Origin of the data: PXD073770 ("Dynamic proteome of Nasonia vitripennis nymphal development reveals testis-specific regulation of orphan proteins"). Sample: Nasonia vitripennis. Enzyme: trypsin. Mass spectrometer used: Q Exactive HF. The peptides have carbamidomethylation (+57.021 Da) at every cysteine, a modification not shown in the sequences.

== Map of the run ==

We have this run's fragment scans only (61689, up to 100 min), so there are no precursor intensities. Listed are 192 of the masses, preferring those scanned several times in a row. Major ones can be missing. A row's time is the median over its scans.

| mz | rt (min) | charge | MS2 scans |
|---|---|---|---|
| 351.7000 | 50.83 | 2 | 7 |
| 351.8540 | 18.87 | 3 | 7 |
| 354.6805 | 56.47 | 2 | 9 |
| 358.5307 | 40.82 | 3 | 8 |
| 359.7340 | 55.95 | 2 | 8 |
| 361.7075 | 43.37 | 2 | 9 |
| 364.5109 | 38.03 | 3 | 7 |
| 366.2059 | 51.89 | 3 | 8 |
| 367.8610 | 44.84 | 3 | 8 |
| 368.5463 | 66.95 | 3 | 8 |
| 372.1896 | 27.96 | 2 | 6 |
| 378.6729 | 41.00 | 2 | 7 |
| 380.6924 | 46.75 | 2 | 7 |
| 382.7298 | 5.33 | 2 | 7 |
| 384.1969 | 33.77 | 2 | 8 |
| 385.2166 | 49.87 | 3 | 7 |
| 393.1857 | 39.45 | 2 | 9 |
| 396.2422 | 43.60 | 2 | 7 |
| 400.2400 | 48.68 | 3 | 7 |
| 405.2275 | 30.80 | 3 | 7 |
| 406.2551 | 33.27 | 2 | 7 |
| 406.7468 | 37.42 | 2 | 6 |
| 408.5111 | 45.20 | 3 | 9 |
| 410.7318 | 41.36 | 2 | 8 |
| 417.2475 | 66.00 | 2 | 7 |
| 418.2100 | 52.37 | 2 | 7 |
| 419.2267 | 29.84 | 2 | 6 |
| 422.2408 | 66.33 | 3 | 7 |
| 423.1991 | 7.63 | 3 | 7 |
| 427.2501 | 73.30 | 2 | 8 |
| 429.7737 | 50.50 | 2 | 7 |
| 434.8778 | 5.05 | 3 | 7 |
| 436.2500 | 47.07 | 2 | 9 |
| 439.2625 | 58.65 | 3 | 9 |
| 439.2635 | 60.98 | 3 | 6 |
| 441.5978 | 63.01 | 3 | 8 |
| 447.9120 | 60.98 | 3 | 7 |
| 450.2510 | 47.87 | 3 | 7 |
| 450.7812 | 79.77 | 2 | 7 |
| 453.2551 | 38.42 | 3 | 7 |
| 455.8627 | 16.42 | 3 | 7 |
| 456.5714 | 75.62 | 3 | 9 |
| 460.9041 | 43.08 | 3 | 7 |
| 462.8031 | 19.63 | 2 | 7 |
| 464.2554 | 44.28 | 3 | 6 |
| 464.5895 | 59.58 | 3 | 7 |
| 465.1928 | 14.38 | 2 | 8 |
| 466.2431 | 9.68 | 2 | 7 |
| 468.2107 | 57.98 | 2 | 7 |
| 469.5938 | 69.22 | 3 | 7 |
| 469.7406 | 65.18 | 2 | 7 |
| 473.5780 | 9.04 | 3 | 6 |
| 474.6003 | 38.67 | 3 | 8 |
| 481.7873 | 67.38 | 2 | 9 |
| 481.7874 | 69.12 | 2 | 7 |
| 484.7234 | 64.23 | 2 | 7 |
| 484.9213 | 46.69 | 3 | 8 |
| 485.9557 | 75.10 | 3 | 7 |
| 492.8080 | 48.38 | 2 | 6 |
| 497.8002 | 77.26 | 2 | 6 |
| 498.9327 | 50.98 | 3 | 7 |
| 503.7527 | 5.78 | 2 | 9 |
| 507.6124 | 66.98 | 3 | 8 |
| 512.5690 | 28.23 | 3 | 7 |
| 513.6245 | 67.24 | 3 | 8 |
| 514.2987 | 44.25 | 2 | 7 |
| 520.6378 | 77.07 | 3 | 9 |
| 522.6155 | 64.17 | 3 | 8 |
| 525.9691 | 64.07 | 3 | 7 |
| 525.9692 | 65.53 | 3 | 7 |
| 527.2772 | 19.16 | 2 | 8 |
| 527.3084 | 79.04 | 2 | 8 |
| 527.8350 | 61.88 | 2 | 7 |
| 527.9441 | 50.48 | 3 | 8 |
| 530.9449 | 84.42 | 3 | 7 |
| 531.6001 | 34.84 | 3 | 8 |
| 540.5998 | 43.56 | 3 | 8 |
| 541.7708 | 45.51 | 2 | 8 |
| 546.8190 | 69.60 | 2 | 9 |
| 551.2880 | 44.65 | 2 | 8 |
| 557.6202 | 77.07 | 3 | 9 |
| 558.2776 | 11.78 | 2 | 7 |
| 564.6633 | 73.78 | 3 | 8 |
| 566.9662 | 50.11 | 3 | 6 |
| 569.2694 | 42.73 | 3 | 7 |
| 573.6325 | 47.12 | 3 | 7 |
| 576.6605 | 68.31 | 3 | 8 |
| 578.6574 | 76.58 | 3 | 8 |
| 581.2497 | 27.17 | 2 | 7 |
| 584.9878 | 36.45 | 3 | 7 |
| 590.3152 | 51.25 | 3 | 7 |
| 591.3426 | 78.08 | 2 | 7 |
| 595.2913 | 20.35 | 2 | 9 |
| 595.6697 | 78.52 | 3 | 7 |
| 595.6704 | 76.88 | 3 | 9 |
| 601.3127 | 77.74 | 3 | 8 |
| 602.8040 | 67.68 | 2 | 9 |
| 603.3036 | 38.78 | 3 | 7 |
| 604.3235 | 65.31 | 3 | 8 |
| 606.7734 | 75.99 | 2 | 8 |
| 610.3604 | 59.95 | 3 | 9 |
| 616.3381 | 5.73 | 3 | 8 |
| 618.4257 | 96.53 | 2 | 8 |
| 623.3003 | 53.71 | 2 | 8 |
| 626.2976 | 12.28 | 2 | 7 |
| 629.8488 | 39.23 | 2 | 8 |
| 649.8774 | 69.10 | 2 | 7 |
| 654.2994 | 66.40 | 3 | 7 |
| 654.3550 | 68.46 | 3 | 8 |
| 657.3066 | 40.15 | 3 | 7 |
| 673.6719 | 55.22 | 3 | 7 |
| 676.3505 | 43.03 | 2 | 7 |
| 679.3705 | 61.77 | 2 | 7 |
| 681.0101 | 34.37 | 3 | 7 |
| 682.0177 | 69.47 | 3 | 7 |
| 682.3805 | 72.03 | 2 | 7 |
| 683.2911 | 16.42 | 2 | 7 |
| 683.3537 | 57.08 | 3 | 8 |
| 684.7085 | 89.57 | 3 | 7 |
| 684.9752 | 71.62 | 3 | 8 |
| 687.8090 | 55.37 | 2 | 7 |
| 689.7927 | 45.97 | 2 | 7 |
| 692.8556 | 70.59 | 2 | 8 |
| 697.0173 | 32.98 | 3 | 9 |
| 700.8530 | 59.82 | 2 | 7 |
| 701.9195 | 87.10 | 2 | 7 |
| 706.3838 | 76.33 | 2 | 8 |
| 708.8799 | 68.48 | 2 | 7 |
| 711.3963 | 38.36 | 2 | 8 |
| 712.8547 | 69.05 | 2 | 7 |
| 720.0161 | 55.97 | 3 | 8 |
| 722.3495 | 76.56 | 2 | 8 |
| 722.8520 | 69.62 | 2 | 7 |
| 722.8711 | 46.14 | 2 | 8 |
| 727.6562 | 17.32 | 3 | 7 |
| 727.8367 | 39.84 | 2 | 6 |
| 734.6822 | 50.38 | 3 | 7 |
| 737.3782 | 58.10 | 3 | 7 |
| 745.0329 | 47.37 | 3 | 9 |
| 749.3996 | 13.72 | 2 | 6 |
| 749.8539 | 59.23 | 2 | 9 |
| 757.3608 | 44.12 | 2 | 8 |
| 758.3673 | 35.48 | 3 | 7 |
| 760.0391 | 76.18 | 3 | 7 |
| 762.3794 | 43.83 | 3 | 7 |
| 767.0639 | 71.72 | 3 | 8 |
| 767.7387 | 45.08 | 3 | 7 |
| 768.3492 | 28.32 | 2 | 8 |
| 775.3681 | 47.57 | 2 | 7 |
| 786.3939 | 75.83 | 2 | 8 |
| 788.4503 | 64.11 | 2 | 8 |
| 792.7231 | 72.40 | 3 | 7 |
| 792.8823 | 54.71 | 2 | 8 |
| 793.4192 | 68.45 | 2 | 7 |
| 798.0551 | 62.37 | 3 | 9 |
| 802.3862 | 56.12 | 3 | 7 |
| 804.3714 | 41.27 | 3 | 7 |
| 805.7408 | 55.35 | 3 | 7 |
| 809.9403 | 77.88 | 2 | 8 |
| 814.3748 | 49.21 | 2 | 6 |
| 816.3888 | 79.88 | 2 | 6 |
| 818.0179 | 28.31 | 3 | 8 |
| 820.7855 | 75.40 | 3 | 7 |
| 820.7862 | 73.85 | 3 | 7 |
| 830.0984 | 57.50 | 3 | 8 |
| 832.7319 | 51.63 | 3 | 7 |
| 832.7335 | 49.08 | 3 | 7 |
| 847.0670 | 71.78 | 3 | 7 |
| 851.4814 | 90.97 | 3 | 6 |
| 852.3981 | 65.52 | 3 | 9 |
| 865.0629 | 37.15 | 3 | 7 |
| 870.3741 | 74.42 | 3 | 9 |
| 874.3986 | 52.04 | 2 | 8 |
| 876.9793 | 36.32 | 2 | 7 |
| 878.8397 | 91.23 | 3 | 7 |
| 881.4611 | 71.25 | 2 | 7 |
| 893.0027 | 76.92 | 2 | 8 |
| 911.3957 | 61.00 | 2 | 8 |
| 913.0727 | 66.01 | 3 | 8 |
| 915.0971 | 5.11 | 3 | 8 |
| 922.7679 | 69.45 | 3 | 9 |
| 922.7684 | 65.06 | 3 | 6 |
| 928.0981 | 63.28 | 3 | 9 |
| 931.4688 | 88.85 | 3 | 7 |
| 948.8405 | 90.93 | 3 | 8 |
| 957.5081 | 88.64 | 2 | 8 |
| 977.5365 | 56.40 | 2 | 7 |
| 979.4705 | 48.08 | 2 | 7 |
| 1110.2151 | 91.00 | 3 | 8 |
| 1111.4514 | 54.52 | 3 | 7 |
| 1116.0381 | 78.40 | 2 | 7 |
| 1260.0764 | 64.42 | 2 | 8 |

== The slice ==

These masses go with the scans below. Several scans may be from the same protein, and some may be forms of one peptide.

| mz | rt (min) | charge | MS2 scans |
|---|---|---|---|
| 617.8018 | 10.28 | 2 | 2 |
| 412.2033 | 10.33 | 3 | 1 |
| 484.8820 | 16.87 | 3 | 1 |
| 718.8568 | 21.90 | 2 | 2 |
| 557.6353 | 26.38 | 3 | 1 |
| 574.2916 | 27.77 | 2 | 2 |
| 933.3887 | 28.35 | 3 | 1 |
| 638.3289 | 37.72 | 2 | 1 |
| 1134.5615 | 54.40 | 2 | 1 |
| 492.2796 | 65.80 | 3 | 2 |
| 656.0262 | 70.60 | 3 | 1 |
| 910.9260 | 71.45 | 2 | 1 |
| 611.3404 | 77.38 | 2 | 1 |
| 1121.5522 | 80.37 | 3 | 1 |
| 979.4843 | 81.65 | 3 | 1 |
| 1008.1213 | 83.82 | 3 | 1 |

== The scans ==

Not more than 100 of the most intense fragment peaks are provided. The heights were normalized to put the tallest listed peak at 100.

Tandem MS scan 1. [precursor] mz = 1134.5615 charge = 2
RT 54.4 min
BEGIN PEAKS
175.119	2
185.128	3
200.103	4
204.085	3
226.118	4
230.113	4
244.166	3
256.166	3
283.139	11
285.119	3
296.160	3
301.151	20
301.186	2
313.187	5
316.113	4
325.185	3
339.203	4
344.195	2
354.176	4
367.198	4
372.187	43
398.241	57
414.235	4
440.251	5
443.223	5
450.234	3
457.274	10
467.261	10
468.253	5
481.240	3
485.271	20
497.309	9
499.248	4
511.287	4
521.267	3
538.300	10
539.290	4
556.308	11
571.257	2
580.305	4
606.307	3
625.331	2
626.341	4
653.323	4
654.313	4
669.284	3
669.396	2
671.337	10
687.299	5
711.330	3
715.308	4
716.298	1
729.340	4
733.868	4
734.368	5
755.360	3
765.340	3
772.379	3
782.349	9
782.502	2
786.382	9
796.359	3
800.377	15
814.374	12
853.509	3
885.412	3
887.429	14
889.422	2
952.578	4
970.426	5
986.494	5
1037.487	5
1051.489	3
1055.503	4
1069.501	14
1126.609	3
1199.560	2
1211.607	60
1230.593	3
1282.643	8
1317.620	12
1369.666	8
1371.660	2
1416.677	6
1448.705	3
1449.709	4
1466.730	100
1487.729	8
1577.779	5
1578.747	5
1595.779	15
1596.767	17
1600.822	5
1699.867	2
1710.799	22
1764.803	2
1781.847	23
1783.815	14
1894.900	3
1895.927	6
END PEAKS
Peptide call: no confident match

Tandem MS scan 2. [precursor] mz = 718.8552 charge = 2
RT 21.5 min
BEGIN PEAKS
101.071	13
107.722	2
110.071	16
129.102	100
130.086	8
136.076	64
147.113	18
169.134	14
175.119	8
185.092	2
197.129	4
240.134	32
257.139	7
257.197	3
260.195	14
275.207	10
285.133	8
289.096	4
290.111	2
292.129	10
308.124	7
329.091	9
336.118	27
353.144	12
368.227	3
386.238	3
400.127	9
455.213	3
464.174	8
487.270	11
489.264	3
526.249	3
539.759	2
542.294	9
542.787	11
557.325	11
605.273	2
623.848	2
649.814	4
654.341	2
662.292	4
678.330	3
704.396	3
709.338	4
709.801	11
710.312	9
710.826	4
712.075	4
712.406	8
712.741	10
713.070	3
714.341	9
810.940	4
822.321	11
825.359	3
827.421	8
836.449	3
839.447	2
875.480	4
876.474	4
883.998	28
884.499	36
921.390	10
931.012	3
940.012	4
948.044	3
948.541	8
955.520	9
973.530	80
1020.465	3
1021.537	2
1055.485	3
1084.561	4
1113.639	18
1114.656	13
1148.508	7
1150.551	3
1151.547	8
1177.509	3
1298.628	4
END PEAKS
Peptide call: DGYQPTASKNDLK
P(correct): 99%
Source protein: Coronin (100121211, A0A7M7QSN5)
Peak assignments:
129.102 y1-H2O
973.530 y9
136.076 Imm-Y
336.118 b3
147.113 y1
260.195 y2
101.071 Imm-Q
487.270 y9++
542.787 y10-NH3++
542.294 y10-H2O++
955.520 y9-H2O
130.086 y1-NH3
464.174 b4
308.124 a3
876.474 y8
1084.561 y10-NH3
1177.509 b11
489.264 y4
704.396 y6

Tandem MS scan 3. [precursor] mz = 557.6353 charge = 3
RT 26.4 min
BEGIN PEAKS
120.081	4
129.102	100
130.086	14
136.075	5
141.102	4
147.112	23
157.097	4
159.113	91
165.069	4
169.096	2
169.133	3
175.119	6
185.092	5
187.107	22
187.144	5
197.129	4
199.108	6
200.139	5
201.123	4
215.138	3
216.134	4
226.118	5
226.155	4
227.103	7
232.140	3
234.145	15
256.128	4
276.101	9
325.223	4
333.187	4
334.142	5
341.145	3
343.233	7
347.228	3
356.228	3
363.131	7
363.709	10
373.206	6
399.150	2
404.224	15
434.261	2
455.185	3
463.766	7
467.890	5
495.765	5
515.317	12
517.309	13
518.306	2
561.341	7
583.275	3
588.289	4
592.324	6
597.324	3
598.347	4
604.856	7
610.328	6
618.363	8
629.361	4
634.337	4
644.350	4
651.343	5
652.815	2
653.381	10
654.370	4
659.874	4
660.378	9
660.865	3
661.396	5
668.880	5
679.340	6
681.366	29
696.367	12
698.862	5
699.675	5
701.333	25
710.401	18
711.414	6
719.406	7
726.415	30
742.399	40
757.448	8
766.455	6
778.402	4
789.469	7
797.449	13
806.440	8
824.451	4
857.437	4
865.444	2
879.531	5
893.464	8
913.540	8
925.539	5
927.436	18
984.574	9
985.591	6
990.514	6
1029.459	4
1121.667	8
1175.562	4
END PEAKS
Peptide call: ARPTPSAPSSTTLATGR
P(correct): 90%
Could also be: SVM(ox)QSPVKAPAQSPVK picked at isotope +1 (prob. 5%)
Source protein: RNA-binding protein 10 (A0A7M7H5N3)
Peak assignments under the best match:
681.366 b7
404.224 y4
517.309 y5
618.363 y6
893.464 y9
806.440 y8
719.406 y7
610.328 b6
175.119 y1
592.324 b6-H2O
990.514 y10
495.765 y10++
333.187 y3
634.337 b13++
232.140 y2
865.444 b9
Probably mixed in: KAGVLEPAISK (2+), giving y1 147.112, b2 200.139, y2 234.145, y3 347.228, b4 356.228, y5 515.317, y7 757.448, b9 879.531, y10 984.574

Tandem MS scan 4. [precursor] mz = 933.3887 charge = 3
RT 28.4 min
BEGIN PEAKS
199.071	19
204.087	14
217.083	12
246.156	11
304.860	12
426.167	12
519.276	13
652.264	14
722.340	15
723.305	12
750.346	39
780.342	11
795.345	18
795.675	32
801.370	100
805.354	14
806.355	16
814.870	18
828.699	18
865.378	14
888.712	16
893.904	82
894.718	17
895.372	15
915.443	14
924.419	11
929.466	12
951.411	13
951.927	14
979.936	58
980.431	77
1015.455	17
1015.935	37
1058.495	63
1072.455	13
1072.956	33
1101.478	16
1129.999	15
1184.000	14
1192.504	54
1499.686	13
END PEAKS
Peptide call: unknown

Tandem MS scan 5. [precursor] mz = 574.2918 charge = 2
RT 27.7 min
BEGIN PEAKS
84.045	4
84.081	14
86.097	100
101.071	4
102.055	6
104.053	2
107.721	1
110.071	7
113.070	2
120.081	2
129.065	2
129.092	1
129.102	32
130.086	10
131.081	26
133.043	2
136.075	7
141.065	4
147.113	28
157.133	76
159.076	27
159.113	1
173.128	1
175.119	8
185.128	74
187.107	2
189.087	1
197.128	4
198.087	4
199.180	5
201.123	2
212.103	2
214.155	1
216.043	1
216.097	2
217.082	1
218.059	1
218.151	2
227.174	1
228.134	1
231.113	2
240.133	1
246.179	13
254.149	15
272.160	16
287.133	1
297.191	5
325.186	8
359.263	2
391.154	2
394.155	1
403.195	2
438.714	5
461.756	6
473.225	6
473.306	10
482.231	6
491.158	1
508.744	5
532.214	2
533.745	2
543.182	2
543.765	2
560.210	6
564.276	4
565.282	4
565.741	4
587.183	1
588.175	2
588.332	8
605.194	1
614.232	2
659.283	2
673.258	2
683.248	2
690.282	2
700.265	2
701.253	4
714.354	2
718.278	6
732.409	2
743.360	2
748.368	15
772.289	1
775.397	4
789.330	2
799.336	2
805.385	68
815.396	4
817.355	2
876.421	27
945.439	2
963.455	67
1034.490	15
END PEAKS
Peptide call: LASAGCDNIVK
P(correct): 99%
Source protein: Protein SEC13 homolog (100115052, A0A7M7G1W8)
Peak assignments:
86.097 Imm-L/I
157.133 a2
185.128 b2
805.385 y7
963.455 y9
129.102 y1-H2O
147.113 y1
876.421 y8
159.076 internal AS
131.081 internal AS-CO
272.160 b3
1034.490 y10
254.149 b3-H2O
748.368 y6
84.081 Imm-K-NH3
246.179 y2
130.086 y1-NH3
473.306 y4
588.332 y5
325.186 b4-H2O
473.225 y9-H2O++
482.231 y9++
438.714 y8++
508.744 y10-H2O++
198.087 internal SAG-H2O
565.282 parent-H2O++
101.071 internal AG-CO
141.065 internal AS-H2O
403.195 y7++
359.263 y3
945.439 y9-H2O
133.043 Imm-C(cam)
129.065 internal AG
216.097 internal SAG
772.289 b8-NH3
287.133 internal ASAG
218.059 internal GC
228.134 internal NI

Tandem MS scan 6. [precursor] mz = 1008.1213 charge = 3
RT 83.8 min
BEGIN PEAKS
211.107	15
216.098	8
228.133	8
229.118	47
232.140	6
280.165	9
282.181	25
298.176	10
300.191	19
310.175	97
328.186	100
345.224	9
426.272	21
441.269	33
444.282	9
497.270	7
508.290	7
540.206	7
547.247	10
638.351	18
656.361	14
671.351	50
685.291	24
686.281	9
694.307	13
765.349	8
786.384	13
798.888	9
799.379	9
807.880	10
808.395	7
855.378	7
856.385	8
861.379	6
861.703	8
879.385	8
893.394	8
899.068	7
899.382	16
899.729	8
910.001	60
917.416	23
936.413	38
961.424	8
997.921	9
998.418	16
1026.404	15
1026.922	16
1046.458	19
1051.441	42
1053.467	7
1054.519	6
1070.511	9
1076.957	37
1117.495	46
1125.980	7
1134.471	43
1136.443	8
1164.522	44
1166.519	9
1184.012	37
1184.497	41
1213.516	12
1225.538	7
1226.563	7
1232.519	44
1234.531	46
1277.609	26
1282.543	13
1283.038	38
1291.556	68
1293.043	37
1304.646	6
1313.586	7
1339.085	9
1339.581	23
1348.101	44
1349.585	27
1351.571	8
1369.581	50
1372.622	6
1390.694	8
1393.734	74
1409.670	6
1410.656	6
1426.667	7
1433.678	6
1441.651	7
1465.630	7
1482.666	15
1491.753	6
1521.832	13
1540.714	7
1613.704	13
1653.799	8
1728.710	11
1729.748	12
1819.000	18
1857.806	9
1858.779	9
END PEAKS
Peptide call: (ac)-VSVLNTVDTGHEDMIHDAEMDYYGLR
P(correct): 99%
Source protein: Protein SEC13 homolog (100115052, A0A7M7G1W8)
Peak assignments:
328.186 b3
310.175 b3-H2O
1291.556 y22++
671.351 y5
1369.581 y11
229.118 b2
1117.495 y9
1234.531 y21++
1348.101 y23++
1232.519 y10
1134.471 y19++
1283.038 y22-NH3++
1076.957 y18++
1184.012 y20++
441.269 b4
1277.609 b12-NH3
685.291 y11++
1339.581 b23++
917.416 y7
1046.458 y8
300.191 a3
638.351 b6-H2O
998.418 y16++ isotope
211.107 b2-H2O
1482.666 y12
656.361 b6
1282.543 y22-H2O++
1613.704 y13
786.384 y6
1728.710 y14
997.921 y16++
345.224 y3
1339.085 y23-H2O++
1857.806 y15
1653.799 b15
228.133 internal LN
1351.571 y11-H2O
216.098 internal NT
1053.467 b19++
508.290 y4
1465.630 y12-NH3
899.068 y23+++
1540.714 b14
1225.538 y21-H2O++
1409.670 b13

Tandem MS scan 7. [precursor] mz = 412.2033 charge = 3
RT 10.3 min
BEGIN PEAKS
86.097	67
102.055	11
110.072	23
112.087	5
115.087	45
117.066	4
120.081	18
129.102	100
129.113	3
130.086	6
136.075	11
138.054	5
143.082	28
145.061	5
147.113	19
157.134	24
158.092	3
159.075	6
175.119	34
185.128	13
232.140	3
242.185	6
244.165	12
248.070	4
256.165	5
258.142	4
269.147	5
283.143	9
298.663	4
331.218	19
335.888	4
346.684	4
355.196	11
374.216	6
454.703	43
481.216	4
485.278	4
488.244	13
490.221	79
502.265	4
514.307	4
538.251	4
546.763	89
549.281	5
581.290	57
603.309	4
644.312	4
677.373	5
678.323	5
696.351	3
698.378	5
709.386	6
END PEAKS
Peptide call: AALASCSQDRR
P(correct): 99%
Source protein: Protein SEC13 homolog (100115052, A0A7M7G1W8)
Peak assignments:
546.763 y9++
490.221 y8++
86.097 Imm-L/I
115.087 a2
454.703 y7++
175.119 y1
143.082 b2
157.134 internal AL-CO
331.218 y2
185.128 internal AL
159.075 internal AS
256.165 b3
112.087 Imm-R-NH3
481.216 y8-H2O++
644.312 y5-NH3
538.251 y9-NH3++
248.070 internal SC
129.113 Imm-R
158.092 y1-NH3

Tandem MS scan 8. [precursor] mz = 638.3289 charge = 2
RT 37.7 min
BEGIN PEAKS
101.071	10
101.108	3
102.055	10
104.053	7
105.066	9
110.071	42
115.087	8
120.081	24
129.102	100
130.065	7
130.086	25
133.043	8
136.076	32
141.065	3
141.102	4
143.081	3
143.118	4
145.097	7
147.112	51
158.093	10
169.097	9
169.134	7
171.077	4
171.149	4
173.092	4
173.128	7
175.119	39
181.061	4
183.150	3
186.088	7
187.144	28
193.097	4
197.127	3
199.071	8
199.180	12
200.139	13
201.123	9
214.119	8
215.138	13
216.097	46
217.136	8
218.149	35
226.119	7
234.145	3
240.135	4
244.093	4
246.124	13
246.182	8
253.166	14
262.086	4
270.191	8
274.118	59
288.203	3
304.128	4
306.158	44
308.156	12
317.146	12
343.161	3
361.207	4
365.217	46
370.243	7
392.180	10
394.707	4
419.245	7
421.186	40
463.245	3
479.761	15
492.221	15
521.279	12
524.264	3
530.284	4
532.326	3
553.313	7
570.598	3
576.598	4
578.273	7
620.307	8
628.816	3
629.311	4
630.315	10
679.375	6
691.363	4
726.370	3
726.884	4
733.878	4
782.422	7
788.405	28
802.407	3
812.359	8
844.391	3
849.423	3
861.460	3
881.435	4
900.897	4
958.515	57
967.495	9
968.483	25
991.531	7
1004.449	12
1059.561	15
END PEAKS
Peptide call: SQTPNNTIMIR picked at isotope +1
P(correct): 99%
Source protein: RNA-binding protein 10 (A0A7M7H5N3)
Peak assignments:
958.515 y8
216.097 b2
175.119 y1
1059.561 y9
479.761 y8++
521.279 y9-H2O++
317.146 b3
101.071 Imm-Q
158.093 y1-NH3
270.191 y2-H2O
199.071 b2-NH3
419.245 y3
104.053 Imm-M
629.311 parent-NH3++
530.284 y9++
861.460 y7
288.203 y2
532.326 y4

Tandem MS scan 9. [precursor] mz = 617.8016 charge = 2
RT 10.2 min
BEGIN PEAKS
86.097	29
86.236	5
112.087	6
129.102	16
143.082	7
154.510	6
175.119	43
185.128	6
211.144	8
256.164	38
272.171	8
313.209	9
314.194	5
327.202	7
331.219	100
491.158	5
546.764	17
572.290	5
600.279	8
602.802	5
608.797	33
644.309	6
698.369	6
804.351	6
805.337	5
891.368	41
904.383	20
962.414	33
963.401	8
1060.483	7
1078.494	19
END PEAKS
Same neutral mass as scan 7, at another charge and at about the same time. Shared peaks include that scan's b2, b3, y1, y2 and y9++.
Peptide call: AALASCSQDRR
P(correct): 99%
Source protein: Protein SEC13 homolog (100115052, A0A7M7G1W8)
Peak assignments:
331.219 y2
175.119 y1
891.368 y7-NH3
256.164 b3
608.797 parent-H2O++
962.414 y8-NH3
86.097 Imm-L/I
904.383 b9
546.764 y9++
313.209 y2-H2O
1060.483 b10
327.202 b4
143.082 b2
644.309 y5-NH3
185.128 internal AL
112.087 Imm-R-NH3
314.194 y2-NH3
491.158 internal CSQD

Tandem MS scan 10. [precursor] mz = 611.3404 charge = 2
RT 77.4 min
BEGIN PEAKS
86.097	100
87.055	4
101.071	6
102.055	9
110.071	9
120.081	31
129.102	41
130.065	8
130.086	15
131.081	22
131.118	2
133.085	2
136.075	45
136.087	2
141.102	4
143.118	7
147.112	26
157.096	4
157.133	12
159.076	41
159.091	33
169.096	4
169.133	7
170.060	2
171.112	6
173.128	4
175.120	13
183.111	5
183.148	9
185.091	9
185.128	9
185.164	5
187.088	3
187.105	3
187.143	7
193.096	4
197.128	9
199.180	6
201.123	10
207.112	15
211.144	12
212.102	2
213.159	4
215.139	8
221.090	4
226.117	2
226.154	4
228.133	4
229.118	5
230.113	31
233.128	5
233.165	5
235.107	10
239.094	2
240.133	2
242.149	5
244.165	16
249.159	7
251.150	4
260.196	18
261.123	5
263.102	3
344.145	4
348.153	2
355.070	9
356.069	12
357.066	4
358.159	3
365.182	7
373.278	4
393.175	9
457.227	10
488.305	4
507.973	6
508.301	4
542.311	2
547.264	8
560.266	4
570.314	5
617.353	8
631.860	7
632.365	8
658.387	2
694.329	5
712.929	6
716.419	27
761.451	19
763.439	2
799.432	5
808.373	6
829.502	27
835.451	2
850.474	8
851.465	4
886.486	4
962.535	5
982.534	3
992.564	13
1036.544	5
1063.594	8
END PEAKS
Peptide call: SAAYIVEDLIK
P(correct): 99%
Source protein: Carboxypeptidase (100119114, A0A7M7GD42)
Peak assignments:
86.097 Imm-L/I
136.075 Imm-Y
159.076 b2
129.102 y1-H2O
230.113 b3
829.502 y7
716.419 y6
147.112 y1
131.081 a2
260.196 y2
130.086 y1-NH3
207.112 internal AY-CO
992.564 y8
235.107 internal AY
201.123 internal VE-CO
457.227 internal IVED
393.175 b4
102.055 Imm-E
617.353 y5
1063.594 y9
365.182 a4
185.164 internal IV-CO
229.118 internal VE
488.305 y4
344.145 internal VED
373.278 y3
213.159 internal IV
358.159 internal EDL
212.102 b3-H2O

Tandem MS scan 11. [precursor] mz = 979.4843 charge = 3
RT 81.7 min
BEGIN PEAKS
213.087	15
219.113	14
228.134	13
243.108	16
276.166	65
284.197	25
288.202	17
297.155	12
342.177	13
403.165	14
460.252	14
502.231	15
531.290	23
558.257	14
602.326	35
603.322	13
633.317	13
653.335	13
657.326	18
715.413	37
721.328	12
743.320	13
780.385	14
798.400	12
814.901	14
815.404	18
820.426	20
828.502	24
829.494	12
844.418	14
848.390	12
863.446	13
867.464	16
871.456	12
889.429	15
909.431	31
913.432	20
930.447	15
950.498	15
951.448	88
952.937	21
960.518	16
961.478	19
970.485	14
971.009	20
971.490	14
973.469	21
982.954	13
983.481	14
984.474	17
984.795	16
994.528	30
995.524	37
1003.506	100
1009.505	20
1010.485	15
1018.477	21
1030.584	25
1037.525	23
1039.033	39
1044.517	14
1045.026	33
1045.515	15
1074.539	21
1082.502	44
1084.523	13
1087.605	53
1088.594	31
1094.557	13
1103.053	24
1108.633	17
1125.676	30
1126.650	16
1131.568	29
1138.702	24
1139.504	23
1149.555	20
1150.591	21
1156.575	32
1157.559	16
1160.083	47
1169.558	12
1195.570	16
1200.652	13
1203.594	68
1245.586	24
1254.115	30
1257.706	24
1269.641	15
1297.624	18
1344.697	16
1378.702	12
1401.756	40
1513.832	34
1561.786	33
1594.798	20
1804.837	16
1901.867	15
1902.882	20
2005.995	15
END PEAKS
Peptide call: VGANSTSGGGAAPASGVSEDILKEFSEEIR picked at isotope +1
P(correct): 99%
Source protein: Coronin (100121211, A0A7M7QSN5)
Peak assignments:
1003.506 y18++
1203.594 y24++
1160.083 y23++
1039.033 y19++
909.431 y7
1254.115 y25++
1131.568 y22++
1245.586 y25-NH3++
1103.053 y21++
1037.525 y8
1150.591 y9
973.469 parent-NH3+++
1074.539 y20++
1594.798 y13
1297.624 y26++
288.202 y2
1195.570 b26++
243.108 internal GAN
2005.995 y18
780.385 y6
342.177 b4
1094.557 y21-NH3++
228.134 b3
633.317 y5
1378.702 y11
297.155 internal GAAP

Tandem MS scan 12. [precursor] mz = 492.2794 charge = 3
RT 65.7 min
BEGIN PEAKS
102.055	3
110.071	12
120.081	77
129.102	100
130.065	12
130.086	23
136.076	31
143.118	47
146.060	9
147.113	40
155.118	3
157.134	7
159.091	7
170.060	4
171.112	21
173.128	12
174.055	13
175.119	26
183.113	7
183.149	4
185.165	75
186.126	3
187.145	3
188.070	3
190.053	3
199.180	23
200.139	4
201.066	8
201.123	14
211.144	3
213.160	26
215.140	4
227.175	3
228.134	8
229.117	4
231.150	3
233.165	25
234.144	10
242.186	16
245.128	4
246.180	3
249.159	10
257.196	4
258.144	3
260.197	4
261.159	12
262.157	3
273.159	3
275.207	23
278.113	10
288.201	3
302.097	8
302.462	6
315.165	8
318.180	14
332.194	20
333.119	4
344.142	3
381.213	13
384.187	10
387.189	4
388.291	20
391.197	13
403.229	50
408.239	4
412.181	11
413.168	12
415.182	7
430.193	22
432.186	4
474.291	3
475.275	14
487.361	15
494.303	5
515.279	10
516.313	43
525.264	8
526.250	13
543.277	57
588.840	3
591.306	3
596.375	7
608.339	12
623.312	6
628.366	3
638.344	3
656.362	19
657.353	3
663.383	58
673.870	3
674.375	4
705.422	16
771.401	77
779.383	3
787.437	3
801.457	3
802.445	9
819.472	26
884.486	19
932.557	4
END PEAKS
Peptide call: no reliable match

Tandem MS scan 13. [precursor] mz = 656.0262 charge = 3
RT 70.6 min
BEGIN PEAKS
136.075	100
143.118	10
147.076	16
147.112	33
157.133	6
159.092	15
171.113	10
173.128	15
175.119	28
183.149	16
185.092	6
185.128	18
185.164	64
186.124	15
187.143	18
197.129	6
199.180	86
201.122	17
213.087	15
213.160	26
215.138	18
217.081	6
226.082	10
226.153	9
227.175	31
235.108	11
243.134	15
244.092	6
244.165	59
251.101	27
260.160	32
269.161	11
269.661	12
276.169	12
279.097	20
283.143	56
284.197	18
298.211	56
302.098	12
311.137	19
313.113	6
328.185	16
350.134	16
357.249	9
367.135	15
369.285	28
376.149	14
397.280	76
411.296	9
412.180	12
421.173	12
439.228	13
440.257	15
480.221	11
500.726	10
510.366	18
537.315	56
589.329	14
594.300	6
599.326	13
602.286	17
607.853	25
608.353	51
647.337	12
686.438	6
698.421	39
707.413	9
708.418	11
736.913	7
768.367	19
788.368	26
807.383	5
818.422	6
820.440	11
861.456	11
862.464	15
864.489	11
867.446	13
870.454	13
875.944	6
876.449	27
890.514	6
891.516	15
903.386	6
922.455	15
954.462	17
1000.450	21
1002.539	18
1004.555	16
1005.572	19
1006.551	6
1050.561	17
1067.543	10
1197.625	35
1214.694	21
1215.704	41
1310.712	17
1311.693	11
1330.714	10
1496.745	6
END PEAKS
Peptide call: IIENSVIFDAHQELLPK
P(correct): 99%
Source protein: Large ribosomal subunit protein mL37 (100120662, A0A7M6UN81)
Peak assignments:
199.180 a2
244.165 y2
1197.625 y10
147.112 y1
227.175 b2
1310.712 y11
1050.561 y9
870.454 y15++
599.326 y10++
647.337 y11-NH3++
861.456 y15-H2O++
864.489 y7
226.153 y2-H2O
357.249 y3
1496.745 b13

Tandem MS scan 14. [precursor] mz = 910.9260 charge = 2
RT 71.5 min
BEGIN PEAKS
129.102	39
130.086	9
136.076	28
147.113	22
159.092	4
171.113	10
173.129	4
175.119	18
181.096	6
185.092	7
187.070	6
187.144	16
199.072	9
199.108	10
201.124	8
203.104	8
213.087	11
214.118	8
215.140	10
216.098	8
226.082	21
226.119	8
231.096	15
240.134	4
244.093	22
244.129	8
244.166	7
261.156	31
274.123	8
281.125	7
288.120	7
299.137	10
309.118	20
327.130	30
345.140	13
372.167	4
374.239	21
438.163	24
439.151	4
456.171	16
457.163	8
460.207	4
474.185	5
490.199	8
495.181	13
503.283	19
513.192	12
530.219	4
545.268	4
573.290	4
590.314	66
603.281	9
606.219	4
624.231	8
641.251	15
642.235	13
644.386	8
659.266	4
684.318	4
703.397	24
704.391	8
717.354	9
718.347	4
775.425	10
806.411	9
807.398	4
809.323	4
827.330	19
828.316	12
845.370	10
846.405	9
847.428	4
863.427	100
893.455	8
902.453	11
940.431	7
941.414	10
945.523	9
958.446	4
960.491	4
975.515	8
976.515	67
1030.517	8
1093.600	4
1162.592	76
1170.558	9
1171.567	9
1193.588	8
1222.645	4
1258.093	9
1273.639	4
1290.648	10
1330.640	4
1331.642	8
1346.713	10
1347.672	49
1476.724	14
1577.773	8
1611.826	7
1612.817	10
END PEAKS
Peptide call: ENTEGQWICISELNK
P(correct): 99%
Source protein: Protein SEC13 homolog (100115052, A0A7M7G1W8)
Peak assignments:
863.427 y7
1162.592 y9
976.515 y8
590.314 y5
1347.672 y11
129.102 y1-H2O
261.156 y2
327.130 b3-H2O
703.397 y6
147.113 y1
244.093 b2
374.239 y3
226.082 b2-H2O
503.283 y4
827.330 b7-H2O
456.171 b4-H2O
641.251 b6-H2O
231.096 internal TE
1476.724 y12
642.235 b6-NH3
345.140 b3
828.316 b7-NH3
513.192 b5-H2O
213.087 internal TE-H2O
1290.648 y10
846.405 y14++
130.086 y1-NH3
201.124 internal IS
274.123 internal IC
244.129 y2-NH3
203.104 internal TE-CO
490.199 internal CISE
216.098 a2
1577.773 y13
288.120 internal TEG
187.070 internal EG
474.185 b4
573.290 y5-NH3
1330.640 y11-NH3
659.266 b6
372.167 internal GQW
159.092 Imm-W
173.129 internal IS-CO

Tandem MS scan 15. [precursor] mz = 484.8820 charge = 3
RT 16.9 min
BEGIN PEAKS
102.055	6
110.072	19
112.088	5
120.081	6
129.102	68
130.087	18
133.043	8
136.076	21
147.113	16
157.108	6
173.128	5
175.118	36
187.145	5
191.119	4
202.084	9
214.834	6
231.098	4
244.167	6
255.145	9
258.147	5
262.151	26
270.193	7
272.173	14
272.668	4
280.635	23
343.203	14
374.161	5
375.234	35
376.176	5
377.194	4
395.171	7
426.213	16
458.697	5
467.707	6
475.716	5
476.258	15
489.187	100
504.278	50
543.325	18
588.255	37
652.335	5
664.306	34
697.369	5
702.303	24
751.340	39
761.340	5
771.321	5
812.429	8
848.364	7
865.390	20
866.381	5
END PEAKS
Peptide call: RGCDVNSCEISR
P(correct): 99%
Source protein: Coronin (100121211, A0A7M7QSN5)
Peak assignments:
489.187 b4
504.278 y4
751.340 y6
588.255 b5
175.118 y1
375.234 y3
664.306 y5
262.151 y2
702.303 b6
865.390 y7
202.084 internal NS
133.043 Imm-C(cam)
848.364 y7-NH3
395.171 b7++
102.055 Imm-E
157.108 y1-H2O
771.321 b7-H2O
376.176 y6++
374.161 b3
112.088 Imm-R-NH3

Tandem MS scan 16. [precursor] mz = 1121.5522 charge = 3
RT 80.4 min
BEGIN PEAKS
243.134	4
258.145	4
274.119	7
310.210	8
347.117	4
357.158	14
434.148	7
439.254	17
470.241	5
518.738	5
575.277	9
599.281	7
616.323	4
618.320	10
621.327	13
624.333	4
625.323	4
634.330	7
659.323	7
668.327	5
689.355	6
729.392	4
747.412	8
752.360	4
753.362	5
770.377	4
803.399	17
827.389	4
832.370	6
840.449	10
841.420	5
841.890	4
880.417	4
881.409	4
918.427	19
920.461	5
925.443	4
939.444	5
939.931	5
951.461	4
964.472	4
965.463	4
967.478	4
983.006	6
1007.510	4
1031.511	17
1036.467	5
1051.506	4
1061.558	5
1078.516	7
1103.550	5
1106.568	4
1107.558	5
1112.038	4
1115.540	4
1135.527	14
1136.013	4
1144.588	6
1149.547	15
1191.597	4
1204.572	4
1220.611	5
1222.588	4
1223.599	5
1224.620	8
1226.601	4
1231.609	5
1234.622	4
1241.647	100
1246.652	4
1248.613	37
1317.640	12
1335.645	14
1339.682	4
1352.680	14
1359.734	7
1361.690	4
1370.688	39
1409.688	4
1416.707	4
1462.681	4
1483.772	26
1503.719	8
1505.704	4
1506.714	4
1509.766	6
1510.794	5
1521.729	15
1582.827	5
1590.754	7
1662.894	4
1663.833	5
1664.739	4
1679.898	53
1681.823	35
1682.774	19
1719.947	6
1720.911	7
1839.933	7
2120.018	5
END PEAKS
Peptide call: IPNAHTIGCNAVSWCPVIEPILDNASQQQK picked at isotope +2
P(correct): 99%
Source protein: Protein SEC13 homolog (100115052, A0A7M7G1W8)
Peak assignments:
1241.647 y11
1679.898 y15
1370.688 y12
1248.613 b12
1483.772 y13
918.427 y8
439.254 internal PVIE
1031.511 y9
803.399 y7
1521.729 b14
1149.547 b11
1352.680 y12-H2O
357.158 internal CPV
1335.645 b13
621.327 y11++
1317.640 b13-H2O
618.320 y5
840.449 y15++
575.277 b11++
747.412 b7
1503.719 b14-H2O
1224.620 y11-NH3
310.210 internal PVI
659.323 b13-H2O++
274.119 internal SW
1078.516 b10
634.330 b6
1839.933 y16
434.148 internal SWC
832.370 b15-H2O++
1144.588 y10
689.355 y6
920.461 y16++
668.327 b13++
1582.827 y14
939.444 b17++
2120.018 b19
470.241 internal CPVI
347.117 internal WC
752.360 b14-H2O++
624.333 internal PILDNA
1051.506 b19-H2O++
964.472 b9
243.134 internal IE
616.323 b6-H2O
1664.739 b15-NH3
1106.568 y19++
258.145 y2-NH3

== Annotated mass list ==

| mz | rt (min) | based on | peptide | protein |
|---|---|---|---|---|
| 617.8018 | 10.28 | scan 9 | AALASCSQDRR | Protein SEC13 homolog (A0A7M7G1W8) |
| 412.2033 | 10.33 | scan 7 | AALASCSQDRR | Protein SEC13 homolog (A0A7M7G1W8) |
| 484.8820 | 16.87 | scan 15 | RGCDVNSCEISR | Coronin (A0A7M7QSN5) |
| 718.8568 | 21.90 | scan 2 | DGYQPTASKNDLK | Coronin (A0A7M7QSN5) |
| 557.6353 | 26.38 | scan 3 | ARPTPSAPSSTTLATGR | RNA-binding protein 10 (A0A7M7H5N3) |
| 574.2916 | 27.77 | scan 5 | LASAGCDNIVK | Protein SEC13 homolog (A0A7M7G1W8) |
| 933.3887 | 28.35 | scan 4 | unassigned | - |
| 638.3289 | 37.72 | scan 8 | SQTPNNTIMIR picked at isotope +1 | RNA-binding protein 10 (A0A7M7H5N3) |
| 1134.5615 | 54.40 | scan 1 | unassigned | - |
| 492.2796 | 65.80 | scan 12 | unassigned | - |
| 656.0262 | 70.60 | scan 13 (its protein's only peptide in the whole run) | IIENSVIFDAHQELLPK | Large ribosomal subunit protein mL37 (A0A7M6UN81) (rests on one peptide) |
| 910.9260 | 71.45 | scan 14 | ENTEGQWICISELNK | Protein SEC13 homolog (A0A7M7G1W8) |
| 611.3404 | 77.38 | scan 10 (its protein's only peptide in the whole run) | SAAYIVEDLIK | Carboxypeptidase (A0A7M7GD42) (rests on one peptide) |
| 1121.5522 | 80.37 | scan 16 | IPNAHTIGCNAVSWCPVIEPILDNASQQQK picked at isotope +2 | Protein SEC13 homolog (A0A7M7G1W8) |
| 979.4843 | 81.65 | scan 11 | VGANSTSGGGAAPASGVSEDILKEFSEEIR picked at isotope +1 | Coronin (A0A7M7QSN5) |
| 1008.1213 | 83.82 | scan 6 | (ac)-VSVLNTVDTGHEDMIHDAEMDYYGLR | Protein SEC13 homolog (A0A7M7G1W8) |

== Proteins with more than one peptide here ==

- Scans 2, 11 and 15: 3 peptides of Coronin (100121211, A0A7M7QSN5). These scans cover residues 322-333, 392-404 and 418-447 of its 494 residues.
- Scans 3 and 8: 2 peptides of RNA-binding protein 10 (A0A7M7H5N3). These scans cover residues 180-190 and 508-524 of its 912 residues.
- Scans 5, 6, 7, 9, 14 and 16: 5 peptides of Protein SEC13 homolog (100115052, A0A7M7G1W8). These scans cover residues 2-27, 143-172, 178-188, 224-234 and 284-298 of its 311 residues.